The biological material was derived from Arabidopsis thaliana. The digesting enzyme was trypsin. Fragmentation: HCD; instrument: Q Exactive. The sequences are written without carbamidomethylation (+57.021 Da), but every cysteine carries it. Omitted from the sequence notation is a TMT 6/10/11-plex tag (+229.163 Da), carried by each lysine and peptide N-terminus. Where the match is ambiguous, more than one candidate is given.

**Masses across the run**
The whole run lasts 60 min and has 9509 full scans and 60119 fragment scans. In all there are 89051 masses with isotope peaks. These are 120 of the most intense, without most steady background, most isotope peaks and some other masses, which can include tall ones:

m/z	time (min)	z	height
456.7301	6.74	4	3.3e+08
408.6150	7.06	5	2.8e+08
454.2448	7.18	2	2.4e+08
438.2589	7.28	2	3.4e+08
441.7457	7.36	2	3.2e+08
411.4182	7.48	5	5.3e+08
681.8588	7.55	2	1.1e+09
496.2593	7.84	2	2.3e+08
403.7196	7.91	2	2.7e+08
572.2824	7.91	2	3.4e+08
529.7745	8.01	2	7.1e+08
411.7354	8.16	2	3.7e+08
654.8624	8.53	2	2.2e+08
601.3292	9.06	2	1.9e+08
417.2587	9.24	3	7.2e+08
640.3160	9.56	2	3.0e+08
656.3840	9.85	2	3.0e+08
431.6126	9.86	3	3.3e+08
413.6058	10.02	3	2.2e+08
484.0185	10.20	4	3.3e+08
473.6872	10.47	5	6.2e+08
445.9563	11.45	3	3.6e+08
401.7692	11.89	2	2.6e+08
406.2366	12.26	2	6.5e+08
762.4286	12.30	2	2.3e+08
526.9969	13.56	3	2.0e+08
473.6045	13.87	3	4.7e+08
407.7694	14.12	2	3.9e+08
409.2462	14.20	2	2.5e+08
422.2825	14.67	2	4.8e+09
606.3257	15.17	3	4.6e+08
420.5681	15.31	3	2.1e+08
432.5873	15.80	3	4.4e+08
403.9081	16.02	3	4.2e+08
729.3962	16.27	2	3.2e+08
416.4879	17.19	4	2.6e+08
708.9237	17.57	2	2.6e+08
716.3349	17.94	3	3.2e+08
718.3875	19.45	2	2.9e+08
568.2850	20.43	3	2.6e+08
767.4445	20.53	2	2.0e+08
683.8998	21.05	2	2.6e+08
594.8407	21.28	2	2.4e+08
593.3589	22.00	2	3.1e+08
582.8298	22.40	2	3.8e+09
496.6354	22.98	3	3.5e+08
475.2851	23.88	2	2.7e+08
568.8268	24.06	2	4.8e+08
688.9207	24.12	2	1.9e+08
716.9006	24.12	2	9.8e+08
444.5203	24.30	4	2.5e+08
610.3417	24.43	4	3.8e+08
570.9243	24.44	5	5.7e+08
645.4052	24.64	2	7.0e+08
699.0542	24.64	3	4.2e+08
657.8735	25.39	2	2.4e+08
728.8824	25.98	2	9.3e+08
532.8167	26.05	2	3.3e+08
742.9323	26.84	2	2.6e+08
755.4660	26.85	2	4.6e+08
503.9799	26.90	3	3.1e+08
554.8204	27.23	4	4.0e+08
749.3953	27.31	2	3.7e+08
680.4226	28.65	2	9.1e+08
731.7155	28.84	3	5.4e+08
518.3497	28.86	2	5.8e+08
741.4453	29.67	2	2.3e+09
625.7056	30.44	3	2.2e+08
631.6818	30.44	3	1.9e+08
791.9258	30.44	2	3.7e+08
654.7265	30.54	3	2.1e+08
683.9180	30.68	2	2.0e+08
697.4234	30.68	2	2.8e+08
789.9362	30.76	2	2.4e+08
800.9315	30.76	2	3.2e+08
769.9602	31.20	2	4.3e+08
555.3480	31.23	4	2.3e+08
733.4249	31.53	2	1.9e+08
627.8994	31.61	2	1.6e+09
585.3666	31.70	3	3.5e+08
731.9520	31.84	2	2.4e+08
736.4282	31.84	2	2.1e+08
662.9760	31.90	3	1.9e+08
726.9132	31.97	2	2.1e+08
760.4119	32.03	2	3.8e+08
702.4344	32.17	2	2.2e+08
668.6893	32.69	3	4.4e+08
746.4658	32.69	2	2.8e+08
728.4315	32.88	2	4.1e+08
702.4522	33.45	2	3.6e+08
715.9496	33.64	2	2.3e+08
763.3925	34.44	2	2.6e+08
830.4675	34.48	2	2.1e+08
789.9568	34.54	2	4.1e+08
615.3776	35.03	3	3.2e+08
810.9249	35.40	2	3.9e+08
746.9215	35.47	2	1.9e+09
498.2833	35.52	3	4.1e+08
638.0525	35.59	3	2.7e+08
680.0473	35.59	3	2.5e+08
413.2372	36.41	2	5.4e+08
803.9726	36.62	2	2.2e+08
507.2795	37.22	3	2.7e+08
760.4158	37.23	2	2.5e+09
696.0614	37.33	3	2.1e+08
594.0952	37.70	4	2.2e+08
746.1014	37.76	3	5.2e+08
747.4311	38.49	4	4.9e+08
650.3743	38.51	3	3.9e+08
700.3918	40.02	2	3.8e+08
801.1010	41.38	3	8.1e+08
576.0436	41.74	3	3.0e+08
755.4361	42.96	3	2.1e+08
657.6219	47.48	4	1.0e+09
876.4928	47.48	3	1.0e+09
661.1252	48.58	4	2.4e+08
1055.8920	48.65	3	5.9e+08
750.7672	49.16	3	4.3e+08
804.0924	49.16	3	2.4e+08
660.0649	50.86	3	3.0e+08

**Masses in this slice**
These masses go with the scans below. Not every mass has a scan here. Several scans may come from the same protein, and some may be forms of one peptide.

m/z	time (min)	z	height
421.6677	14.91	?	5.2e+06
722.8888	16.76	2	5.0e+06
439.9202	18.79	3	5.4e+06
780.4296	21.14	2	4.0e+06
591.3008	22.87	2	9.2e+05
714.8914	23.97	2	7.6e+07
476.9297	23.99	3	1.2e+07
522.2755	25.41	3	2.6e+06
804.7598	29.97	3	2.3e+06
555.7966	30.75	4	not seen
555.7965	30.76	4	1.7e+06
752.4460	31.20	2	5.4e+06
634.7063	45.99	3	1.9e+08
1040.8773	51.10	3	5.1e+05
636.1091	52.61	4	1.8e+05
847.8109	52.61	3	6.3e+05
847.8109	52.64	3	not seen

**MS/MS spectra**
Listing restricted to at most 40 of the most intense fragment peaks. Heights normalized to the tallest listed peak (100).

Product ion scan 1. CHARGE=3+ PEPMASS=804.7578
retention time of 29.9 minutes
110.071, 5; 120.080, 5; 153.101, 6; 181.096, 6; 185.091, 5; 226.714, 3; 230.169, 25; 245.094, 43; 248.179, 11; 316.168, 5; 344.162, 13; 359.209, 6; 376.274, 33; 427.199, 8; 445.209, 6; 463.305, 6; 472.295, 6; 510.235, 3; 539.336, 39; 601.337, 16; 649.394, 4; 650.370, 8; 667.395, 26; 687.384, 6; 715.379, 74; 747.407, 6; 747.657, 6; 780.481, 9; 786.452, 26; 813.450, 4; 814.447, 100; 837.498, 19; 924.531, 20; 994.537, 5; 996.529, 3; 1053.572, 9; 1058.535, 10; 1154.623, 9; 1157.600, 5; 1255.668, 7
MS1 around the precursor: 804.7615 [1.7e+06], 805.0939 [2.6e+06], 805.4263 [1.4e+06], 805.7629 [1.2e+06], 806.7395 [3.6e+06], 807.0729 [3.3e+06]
Match: ELENVPM[Oxidation]VTTESGLQYK
Estimated probability: 0.99
From: Peptidyl-prolyl cis-trans isomerase FKBP16-3, chloroplastic (FKBP16-3, O22870)
Peak assignments: {"814.447": "b5", "715.379": "b4", "245.094": "internal PM[Oxidation]", "539.336": "y2", "376.274": "y1", "667.395": "y3", "786.452": "a5", "230.169": "intact tag", "924.531": "y6", "837.498": "y5", "601.337": "b3", "344.162": "internal VPM[Oxidation]", "1058.535": "b7", "1154.623": "y8", "1053.572": "y7", "780.481": "y4", "650.370": "y3-NH3", "1255.668": "y9", "687.384": "a4", "472.295": "b2", "359.209": "b1", "445.209": "internal PM[Oxidation]VT", "994.537": "b7-CH4SO", "1157.600": "b8"}

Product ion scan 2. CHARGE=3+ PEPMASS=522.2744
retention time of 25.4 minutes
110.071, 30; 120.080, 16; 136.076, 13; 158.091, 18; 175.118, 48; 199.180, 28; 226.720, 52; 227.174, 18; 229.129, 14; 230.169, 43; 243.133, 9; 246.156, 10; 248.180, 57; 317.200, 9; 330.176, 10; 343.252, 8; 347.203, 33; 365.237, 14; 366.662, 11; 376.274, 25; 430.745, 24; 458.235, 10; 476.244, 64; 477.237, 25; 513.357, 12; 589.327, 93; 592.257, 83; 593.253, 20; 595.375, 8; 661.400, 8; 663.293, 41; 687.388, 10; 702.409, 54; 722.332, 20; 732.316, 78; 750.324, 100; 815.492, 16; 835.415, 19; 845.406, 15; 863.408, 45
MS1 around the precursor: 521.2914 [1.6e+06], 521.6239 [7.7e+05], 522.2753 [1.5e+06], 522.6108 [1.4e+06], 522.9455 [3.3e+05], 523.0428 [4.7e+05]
Match: SCDASLLLETAR
Estimated probability: 0.99
From: Peroxidase (AXX17_At2g33920, A0A178VZV4)
Peak assignments: {"750.324": "b5", "589.327": "y5", "592.257": "b3", "732.316": "b5-H2O", "476.244": "y4", "702.409": "y6", "175.118": "y1", "863.408": "b6", "230.169": "intact tag", "663.293": "b4", "347.203": "y3", "199.180": "internal LL-CO", "722.332": "a5", "593.253": "b3 iso1", "835.415": "a6", "227.174": "internal LL", "158.091": "y1-NH3", "815.492": "y7", "845.406": "b6-H2O", "229.129": "y2-NH3", "330.176": "y3-NH3", "458.235": "y4-H2O", "246.156": "y2", "243.133": "internal LE", "317.200": "b1"}

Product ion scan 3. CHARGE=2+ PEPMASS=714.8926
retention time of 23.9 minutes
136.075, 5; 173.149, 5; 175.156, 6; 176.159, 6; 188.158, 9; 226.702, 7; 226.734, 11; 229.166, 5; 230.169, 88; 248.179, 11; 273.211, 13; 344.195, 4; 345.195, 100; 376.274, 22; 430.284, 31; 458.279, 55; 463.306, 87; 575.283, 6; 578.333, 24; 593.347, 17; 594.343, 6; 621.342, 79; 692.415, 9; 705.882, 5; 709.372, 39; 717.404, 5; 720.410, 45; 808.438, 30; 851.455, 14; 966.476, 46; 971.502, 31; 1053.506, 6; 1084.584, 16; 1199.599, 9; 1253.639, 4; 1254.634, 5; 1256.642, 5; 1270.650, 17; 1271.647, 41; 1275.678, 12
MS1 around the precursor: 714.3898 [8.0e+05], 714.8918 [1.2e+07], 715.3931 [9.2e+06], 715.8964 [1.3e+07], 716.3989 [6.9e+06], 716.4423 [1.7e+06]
Match: DIYVMDSK
Estimated probability: 0.99
From: Small ribosomal subunit protein uS5c (rps5, P93014)
Peak assignments: {"345.195": "b1", "230.169": "intact tag", "463.306": "y2", "621.342": "b3", "458.279": "b2", "966.476": "b6", "720.410": "b4", "709.372": "y4", "971.502": "y6", "430.284": "a2", "808.438": "y5", "578.333": "y3", "376.274": "y1", "593.347": "a3", "1084.584": "y7", "851.455": "b5", "692.415": "a4", "1053.506": "b7", "594.343": "a3 iso1", "705.882": "precursor-H2O++", "136.075": "imm(Y)"}

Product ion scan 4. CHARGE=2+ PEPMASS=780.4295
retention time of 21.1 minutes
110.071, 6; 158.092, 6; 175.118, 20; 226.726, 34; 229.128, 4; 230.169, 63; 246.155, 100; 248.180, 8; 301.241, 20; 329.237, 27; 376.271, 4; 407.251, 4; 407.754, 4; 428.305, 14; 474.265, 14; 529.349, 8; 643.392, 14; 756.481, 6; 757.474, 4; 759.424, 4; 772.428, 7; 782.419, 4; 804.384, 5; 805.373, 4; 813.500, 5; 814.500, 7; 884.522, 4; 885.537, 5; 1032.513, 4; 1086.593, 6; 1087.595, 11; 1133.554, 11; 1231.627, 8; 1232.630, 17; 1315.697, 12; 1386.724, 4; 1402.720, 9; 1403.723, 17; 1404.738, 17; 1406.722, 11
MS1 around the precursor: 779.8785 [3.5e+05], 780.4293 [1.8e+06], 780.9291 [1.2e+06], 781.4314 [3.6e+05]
Match: VVTNLGASDIDAR
Estimated probability: 0.99
From: hypothetical protein (AN1_LOCUS26742, A0A654GF01)
Peak assignments: {"246.155": "y2", "230.169": "intact tag", "329.237": "b1", "175.118": "y1", "301.241": "a1", "643.392": "b4", "474.265": "y4", "428.305": "b2", "1231.627": "y12", "529.349": "b3", "756.481": "b5", "1086.593": "b9", "158.092": "y1-NH3", "813.500": "b6", "804.384": "y8", "229.128": "y2-NH3", "757.474": "b5 iso1"}

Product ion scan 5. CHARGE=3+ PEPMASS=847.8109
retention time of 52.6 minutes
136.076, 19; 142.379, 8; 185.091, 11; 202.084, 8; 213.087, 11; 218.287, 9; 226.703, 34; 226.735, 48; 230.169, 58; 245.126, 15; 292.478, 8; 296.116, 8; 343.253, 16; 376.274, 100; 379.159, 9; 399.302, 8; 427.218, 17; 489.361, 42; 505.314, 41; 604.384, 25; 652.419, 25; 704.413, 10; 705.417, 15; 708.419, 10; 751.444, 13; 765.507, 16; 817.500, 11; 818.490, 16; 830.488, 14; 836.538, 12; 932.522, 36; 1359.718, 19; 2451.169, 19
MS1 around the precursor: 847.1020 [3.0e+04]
Match: LYPTIDPTLDPSYALYLK
Estimated probability: 0.99
From: Peroxidase (AXX17_At2g33920, A0A178VZV4)
Peak assignments: {"376.274": "y1", "230.169": "intact tag", "489.361": "y2", "932.522": "b6", "652.419": "y3", "136.076": "imm(Y)", "427.218": "internal PTID", "343.253": "b1", "765.507": "y4", "836.538": "y5", "817.500": "b5", "213.087": "internal DP", "185.091": "internal PS", "704.413": "b4"}

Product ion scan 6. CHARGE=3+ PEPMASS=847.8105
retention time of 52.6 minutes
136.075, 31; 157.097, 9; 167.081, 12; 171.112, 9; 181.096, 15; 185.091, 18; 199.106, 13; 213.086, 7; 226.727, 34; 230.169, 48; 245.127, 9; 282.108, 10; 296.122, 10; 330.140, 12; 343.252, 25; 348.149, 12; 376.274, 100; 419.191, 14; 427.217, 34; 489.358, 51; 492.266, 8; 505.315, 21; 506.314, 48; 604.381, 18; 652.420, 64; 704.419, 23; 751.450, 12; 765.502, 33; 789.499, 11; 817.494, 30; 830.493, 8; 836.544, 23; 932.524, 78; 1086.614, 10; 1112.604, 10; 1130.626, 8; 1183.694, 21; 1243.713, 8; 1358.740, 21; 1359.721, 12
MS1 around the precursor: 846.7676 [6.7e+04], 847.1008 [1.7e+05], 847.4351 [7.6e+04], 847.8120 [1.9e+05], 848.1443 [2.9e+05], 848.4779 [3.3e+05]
Same precursor as scan 5 and at about the same time. Recurring here: scan 5's b4, b5, b6, y1, y2, y3, y4 and y5.
Match: LYPTIDPTLDPSYALYLK
Estimated probability: 0.99
From: Peroxidase (AXX17_At2g33920, A0A178VZV4)
Peak assignments: {"376.274": "y1", "932.524": "b6", "652.420": "y3", "489.358": "y2", "230.169": "intact tag", "506.314": "b2", "427.217": "internal PTID", "765.502": "y4", "136.075": "imm(Y)", "817.494": "b5", "343.252": "b1", "836.544": "y5", "704.419": "b4", "1358.740": "b10", "1183.694": "y8", "185.091": "internal PS", "181.096": "internal PT-H2O", "419.191": "internal PSYA", "199.106": "internal PT", "330.140": "internal PSY-H2O", "1359.721": "b10 iso1", "348.149": "internal PSY", "167.081": "internal PS-H2O", "789.499": "a5", "1086.614": "y7", "1112.604": "b8-H2O", "157.097": "internal PS-CO", "171.112": "internal PT-CO", "1130.626": "b8", "1243.713": "b9", "213.086": "internal DP"}

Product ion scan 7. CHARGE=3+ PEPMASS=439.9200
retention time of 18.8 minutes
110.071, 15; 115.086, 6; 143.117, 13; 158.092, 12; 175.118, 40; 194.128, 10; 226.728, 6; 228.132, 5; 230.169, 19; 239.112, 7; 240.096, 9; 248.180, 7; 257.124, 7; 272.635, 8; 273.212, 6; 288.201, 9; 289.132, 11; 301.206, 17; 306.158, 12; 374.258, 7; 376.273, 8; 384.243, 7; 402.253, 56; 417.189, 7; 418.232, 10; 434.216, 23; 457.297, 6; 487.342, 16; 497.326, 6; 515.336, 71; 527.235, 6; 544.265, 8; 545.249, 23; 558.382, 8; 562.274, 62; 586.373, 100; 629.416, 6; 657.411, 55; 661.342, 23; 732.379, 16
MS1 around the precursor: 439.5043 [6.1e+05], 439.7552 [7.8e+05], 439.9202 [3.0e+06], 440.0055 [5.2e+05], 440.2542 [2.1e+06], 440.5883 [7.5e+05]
Match: ATLAAVQQMR
Estimated probability: 0.99
From: Small ribosomal subunit protein uS5c (rps5, P93014)
Peak assignments: {"586.373": "b4", "515.336": "b3", "562.274": "y4", "402.253": "b2", "657.411": "b5", "175.118": "y1", "661.342": "y5", "545.249": "y4-NH3", "434.216": "y3", "230.169": "intact tag", "301.206": "b1", "732.379": "y6", "487.342": "a3", "158.092": "y1-NH3", "306.158": "y2", "289.132": "y2-NH3", "544.265": "y4-H2O", "558.382": "a4", "384.243": "b2-H2O", "417.189": "y3-NH3", "257.124": "internal QQ", "374.258": "a2", "273.212": "a1", "497.326": "b3-H2O", "629.416": "a5", "228.132": "internal VQ"}

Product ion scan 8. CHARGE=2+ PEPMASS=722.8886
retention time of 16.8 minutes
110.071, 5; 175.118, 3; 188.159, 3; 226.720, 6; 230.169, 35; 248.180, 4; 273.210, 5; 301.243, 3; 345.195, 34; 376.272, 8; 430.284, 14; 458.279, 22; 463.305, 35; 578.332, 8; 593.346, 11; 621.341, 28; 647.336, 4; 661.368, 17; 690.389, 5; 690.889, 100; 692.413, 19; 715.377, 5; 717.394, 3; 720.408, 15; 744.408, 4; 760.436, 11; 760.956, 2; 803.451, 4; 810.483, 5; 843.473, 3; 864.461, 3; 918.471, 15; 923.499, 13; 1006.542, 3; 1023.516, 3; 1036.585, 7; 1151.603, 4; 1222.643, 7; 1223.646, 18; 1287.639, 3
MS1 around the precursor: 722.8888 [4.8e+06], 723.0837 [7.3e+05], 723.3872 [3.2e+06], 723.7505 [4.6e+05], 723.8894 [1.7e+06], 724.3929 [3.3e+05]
Compared with scan 3, this peptide measures about 15.99 Da heavier. Recurring here: scan 3's b1, b2, b3, b4, y1, y2 and y3.
Match: DIYVM[Oxidation]DSK
Estimated probability: 0.99
From: Small ribosomal subunit protein uS5c (rps5, P93014)
Peak assignments: {"690.889": "precursor-CH4SO++", "463.305": "y2", "230.169": "intact tag", "345.195": "b1", "621.341": "b3", "458.279": "b2", "692.413": "a4", "661.368": "y4-CH4SO", "918.471": "b6-CH4SO", "720.408": "b4", "430.284": "a2", "923.499": "y6-CH4SO", "593.346": "a3", "760.436": "y5-CH4SO", "578.332": "y3", "376.272": "y1", "1036.585": "y7-CH4SO", "803.451": "b5-CH4SO"}

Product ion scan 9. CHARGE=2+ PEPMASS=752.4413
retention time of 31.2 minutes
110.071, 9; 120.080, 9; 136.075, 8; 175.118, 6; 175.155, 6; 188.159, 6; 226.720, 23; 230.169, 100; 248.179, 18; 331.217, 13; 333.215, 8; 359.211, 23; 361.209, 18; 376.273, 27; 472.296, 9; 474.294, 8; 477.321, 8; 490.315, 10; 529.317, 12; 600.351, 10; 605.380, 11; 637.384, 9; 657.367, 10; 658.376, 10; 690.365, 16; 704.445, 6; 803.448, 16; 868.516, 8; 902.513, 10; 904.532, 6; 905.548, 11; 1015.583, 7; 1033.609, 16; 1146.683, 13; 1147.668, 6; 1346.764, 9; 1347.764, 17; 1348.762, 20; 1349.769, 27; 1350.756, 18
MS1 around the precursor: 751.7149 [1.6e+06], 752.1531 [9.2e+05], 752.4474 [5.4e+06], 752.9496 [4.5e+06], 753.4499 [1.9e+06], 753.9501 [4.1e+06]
Match: ELGAGPLFNK
Estimated probability: 0.90
From: hypothetical protein (AN1_LOCUS26742, A0A654GF01)
Peak assignments: {"230.169": "intact tag", "376.273": "y1", "359.211": "b1", "331.217": "a1", "529.317": "b3", "600.351": "b4", "490.315": "y2", "657.367": "b5", "120.080": "imm(F)", "472.296": "b2", "637.384": "y3", "904.532": "y6"}

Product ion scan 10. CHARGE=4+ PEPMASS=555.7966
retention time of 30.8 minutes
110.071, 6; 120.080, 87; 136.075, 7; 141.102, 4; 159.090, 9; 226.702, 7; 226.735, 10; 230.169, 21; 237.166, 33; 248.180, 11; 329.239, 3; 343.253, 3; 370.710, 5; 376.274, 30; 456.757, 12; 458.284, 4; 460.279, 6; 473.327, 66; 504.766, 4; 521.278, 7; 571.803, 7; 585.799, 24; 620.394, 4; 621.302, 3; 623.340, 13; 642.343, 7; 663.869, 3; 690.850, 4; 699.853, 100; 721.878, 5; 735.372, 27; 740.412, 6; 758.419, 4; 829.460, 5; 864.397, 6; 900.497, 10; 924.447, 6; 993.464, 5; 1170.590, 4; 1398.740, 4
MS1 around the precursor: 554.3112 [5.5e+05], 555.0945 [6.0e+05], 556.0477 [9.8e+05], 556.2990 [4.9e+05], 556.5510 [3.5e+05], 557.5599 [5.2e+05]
Match: NRPLSDEELDAMFPK
Estimated probability: 0.99
From: hypothetical protein (AN1_LOCUS26742, A0A654GF01)
Peak assignments: {"699.853": "b10++", "120.080": "imm(F)", "473.327": "y2", "237.166": "y2++", "376.274": "y1", "735.372": "b11++", "585.799": "b8++", "230.169": "intact tag", "456.757": "b6++", "521.278": "b7++", "642.343": "b9++", "620.394": "y3", "1170.590": "b8", "690.850": "b10-H2O++"}

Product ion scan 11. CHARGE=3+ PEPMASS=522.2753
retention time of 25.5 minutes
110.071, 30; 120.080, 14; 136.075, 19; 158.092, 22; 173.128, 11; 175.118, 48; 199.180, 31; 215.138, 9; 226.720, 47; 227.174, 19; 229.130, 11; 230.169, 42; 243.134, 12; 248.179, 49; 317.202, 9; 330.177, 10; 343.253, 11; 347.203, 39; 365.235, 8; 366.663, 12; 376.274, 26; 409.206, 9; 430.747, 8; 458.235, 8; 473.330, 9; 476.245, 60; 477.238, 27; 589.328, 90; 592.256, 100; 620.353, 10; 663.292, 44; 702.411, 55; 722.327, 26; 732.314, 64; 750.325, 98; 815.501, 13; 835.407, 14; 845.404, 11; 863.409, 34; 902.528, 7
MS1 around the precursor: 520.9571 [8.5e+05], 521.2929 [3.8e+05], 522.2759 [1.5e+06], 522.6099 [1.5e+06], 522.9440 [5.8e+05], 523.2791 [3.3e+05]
Same precursor as scan 2 and at about the same time. Shared peaks include that scan's b5, b6, y1, y3, y4, y5, y6 and y7.
Match: SCDASLLLETAR
Estimated probability: 0.99
From: Peroxidase (AXX17_At2g33920, A0A178VZV4)
Peak assignments: {"592.256": "b3", "750.325": "b5", "589.328": "y5", "732.314": "b5-H2O", "476.245": "y4", "702.411": "y6", "175.118": "y1", "663.292": "b4", "230.169": "intact tag", "347.203": "y3", "863.409": "b6", "199.180": "internal LL-CO", "722.327": "a5", "158.092": "y1-NH3", "227.174": "internal LL", "835.407": "a6", "815.501": "y7", "243.134": "internal LE", "229.130": "y2-NH3", "845.404": "b6-H2O", "330.177": "y3-NH3", "317.202": "b1", "215.138": "internal LE-CO", "458.235": "y4-H2O", "902.528": "y8"}

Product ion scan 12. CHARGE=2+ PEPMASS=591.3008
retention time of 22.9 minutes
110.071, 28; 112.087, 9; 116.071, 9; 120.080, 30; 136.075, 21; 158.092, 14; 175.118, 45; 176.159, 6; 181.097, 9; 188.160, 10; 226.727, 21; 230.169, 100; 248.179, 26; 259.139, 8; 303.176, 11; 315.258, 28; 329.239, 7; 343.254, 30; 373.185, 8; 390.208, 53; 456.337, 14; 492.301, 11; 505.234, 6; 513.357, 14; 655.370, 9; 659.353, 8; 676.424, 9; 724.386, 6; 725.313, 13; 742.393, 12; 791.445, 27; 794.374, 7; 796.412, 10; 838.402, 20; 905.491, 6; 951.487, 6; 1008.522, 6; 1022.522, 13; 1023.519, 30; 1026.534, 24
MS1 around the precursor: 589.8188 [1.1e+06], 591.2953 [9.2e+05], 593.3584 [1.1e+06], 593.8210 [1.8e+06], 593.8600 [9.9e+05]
Match: no peptide assigned

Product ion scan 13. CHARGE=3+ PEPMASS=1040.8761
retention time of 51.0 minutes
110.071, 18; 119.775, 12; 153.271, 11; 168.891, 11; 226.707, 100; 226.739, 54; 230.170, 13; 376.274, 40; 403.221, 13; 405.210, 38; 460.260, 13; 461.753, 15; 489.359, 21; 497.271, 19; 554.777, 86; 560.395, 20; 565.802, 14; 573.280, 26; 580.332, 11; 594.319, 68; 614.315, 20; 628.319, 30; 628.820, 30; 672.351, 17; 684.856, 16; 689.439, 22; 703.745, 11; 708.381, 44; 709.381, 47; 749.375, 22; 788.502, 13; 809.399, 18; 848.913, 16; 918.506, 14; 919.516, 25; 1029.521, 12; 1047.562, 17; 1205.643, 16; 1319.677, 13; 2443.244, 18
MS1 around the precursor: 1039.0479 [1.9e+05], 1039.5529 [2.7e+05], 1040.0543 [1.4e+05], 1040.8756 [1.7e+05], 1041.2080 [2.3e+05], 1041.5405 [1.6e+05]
Match: NNDVHLADFIESEFLTEQVEAIK as its M+1 isotope
Estimated probability: 0.95
From: Ferritin-4, chloroplastic (FER4, Q9S756)
Peak assignments: {"554.777": "b8++", "376.274": "y1", "405.210": "b5++", "628.820": "b9++ iso1", "628.319": "b9++", "573.280": "b3", "689.439": "y4", "749.375": "b11++", "489.359": "y2", "560.395": "y3", "497.271": "b7++", "110.071": "imm(H)", "809.399": "b5", "672.351": "b4", "684.856": "b10++", "848.913": "b13-NH3++", "461.753": "b6++", "230.170": "intact tag", "788.502": "y5", "1029.521": "b16-NH3++"}

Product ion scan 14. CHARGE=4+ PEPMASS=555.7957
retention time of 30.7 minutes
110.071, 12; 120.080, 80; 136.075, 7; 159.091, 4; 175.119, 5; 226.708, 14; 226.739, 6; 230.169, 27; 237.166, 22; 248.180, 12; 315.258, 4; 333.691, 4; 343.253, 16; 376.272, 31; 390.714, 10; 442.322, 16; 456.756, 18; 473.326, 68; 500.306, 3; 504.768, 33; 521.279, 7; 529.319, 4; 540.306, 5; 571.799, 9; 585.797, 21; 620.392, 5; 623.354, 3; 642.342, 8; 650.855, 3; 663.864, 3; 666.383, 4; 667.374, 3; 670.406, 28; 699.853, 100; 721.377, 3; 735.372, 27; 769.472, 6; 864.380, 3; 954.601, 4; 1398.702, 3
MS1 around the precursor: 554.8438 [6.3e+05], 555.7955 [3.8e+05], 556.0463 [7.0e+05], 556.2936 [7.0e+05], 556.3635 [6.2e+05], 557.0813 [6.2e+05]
The same precursor as scan 10 and at about the same time. Shared peaks include that scan's b8++, b9++, b10++, b11++, y1, y2, y2++ and y3.
Match: NRPLSDEELDAMFPK
Estimated probability: 0.99
From: hypothetical protein (AN1_LOCUS26742, A0A654GF01)
Peak assignments: {"699.853": "b10++", "120.080": "imm(F)", "473.326": "y2", "376.272": "y1", "735.372": "b11++", "230.169": "intact tag", "237.166": "y2++", "585.797": "b8++", "456.756": "b6++", "642.342": "b9++", "521.279": "b7++", "620.392": "y3", "1398.702": "b10", "500.306": "b2"}

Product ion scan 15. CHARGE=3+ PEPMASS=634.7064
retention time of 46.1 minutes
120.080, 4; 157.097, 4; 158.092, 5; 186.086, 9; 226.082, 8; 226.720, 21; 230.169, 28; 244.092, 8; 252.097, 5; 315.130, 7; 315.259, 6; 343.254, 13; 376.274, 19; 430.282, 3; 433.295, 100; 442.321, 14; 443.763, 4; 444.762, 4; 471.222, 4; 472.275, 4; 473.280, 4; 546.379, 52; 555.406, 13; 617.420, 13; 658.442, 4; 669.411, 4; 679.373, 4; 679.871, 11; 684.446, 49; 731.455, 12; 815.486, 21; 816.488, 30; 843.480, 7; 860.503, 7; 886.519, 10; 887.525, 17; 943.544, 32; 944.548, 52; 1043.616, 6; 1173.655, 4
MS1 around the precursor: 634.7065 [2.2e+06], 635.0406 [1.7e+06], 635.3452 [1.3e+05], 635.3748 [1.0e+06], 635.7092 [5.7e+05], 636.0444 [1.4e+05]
Match: IVLEMAGVENALGK
Estimated probability: 0.99
From: Small ribosomal subunit protein uS5c (rps5, P93014)
Peak assignments: {"433.295": "y2", "546.379": "y3", "684.446": "b4", "943.544": "b7", "230.169": "intact tag", "815.486": "b5", "376.274": "y1", "442.321": "b2", "343.254": "b1", "555.406": "b3", "617.420": "y4", "731.455": "y5", "886.519": "b6", "186.086": "internal NA", "226.082": "internal EN-H2O", "244.092": "internal EN", "315.130": "internal ENA", "860.503": "y6", "843.480": "y6-NH3", "315.259": "a1", "158.092": "internal NA-CO", "157.097": "internal GV"}

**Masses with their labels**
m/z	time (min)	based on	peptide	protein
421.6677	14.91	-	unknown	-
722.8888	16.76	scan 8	DIYVM[Oxidation]DSK	rps5
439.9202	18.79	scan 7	ATLAAVQQMR	rps5
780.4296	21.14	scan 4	VVTNLGASDIDAR	hypothetical protein (A0A654GF01)
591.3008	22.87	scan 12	unknown	-
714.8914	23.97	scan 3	DIYVMDSK	rps5
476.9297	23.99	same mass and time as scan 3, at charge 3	DIYVMDSK	rps5
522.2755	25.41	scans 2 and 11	SCDASLLLETAR	Peroxidase (A0A178VZV4)
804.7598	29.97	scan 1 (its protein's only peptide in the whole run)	ELENVPM[Oxidation]VTTESGLQYK	FKBP16-3 (rests on one peptide)
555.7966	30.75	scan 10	NRPLSDEELDAMFPK	hypothetical protein (A0A654GF01)
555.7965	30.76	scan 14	NRPLSDEELDAMFPK	hypothetical protein (A0A654GF01)
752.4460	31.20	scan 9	ELGAGPLFNK	hypothetical protein (A0A654GF01)
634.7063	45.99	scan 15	IVLEMAGVENALGK	rps5
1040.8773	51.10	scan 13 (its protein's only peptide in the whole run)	NNDVHLADFIESEFLTEQVEAIK as its M+1 isotope	FER4 (rests on one peptide)
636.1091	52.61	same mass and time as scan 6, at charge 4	LYPTIDPTLDPSYALYLK	Peroxidase (A0A178VZV4)
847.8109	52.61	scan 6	LYPTIDPTLDPSYALYLK	Peroxidase (A0A178VZV4)
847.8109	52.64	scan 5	LYPTIDPTLDPSYALYLK	Peroxidase (A0A178VZV4)

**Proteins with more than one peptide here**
- Scans 2, 5, 6 and 11: 2 peptides of Peroxidase (AXX17_At2g33920, A0A178VZV4). These scans cover residues 76-87 and 211-228 of its 327 residues.
- Scans 3, 7, 8 and 15: 3 peptides of Small ribosomal subunit protein uS5c (rps5, P93014). These scans cover residues 120-127, 250-263 and 276-285 of its 303 residues.
- Scans 4, 9, 10 and 14: 3 peptides of hypothetical protein (AN1_LOCUS26742, A0A654GF01). These scans cover residues 360-374, 490-499 and 840-852 of its 1270 residues.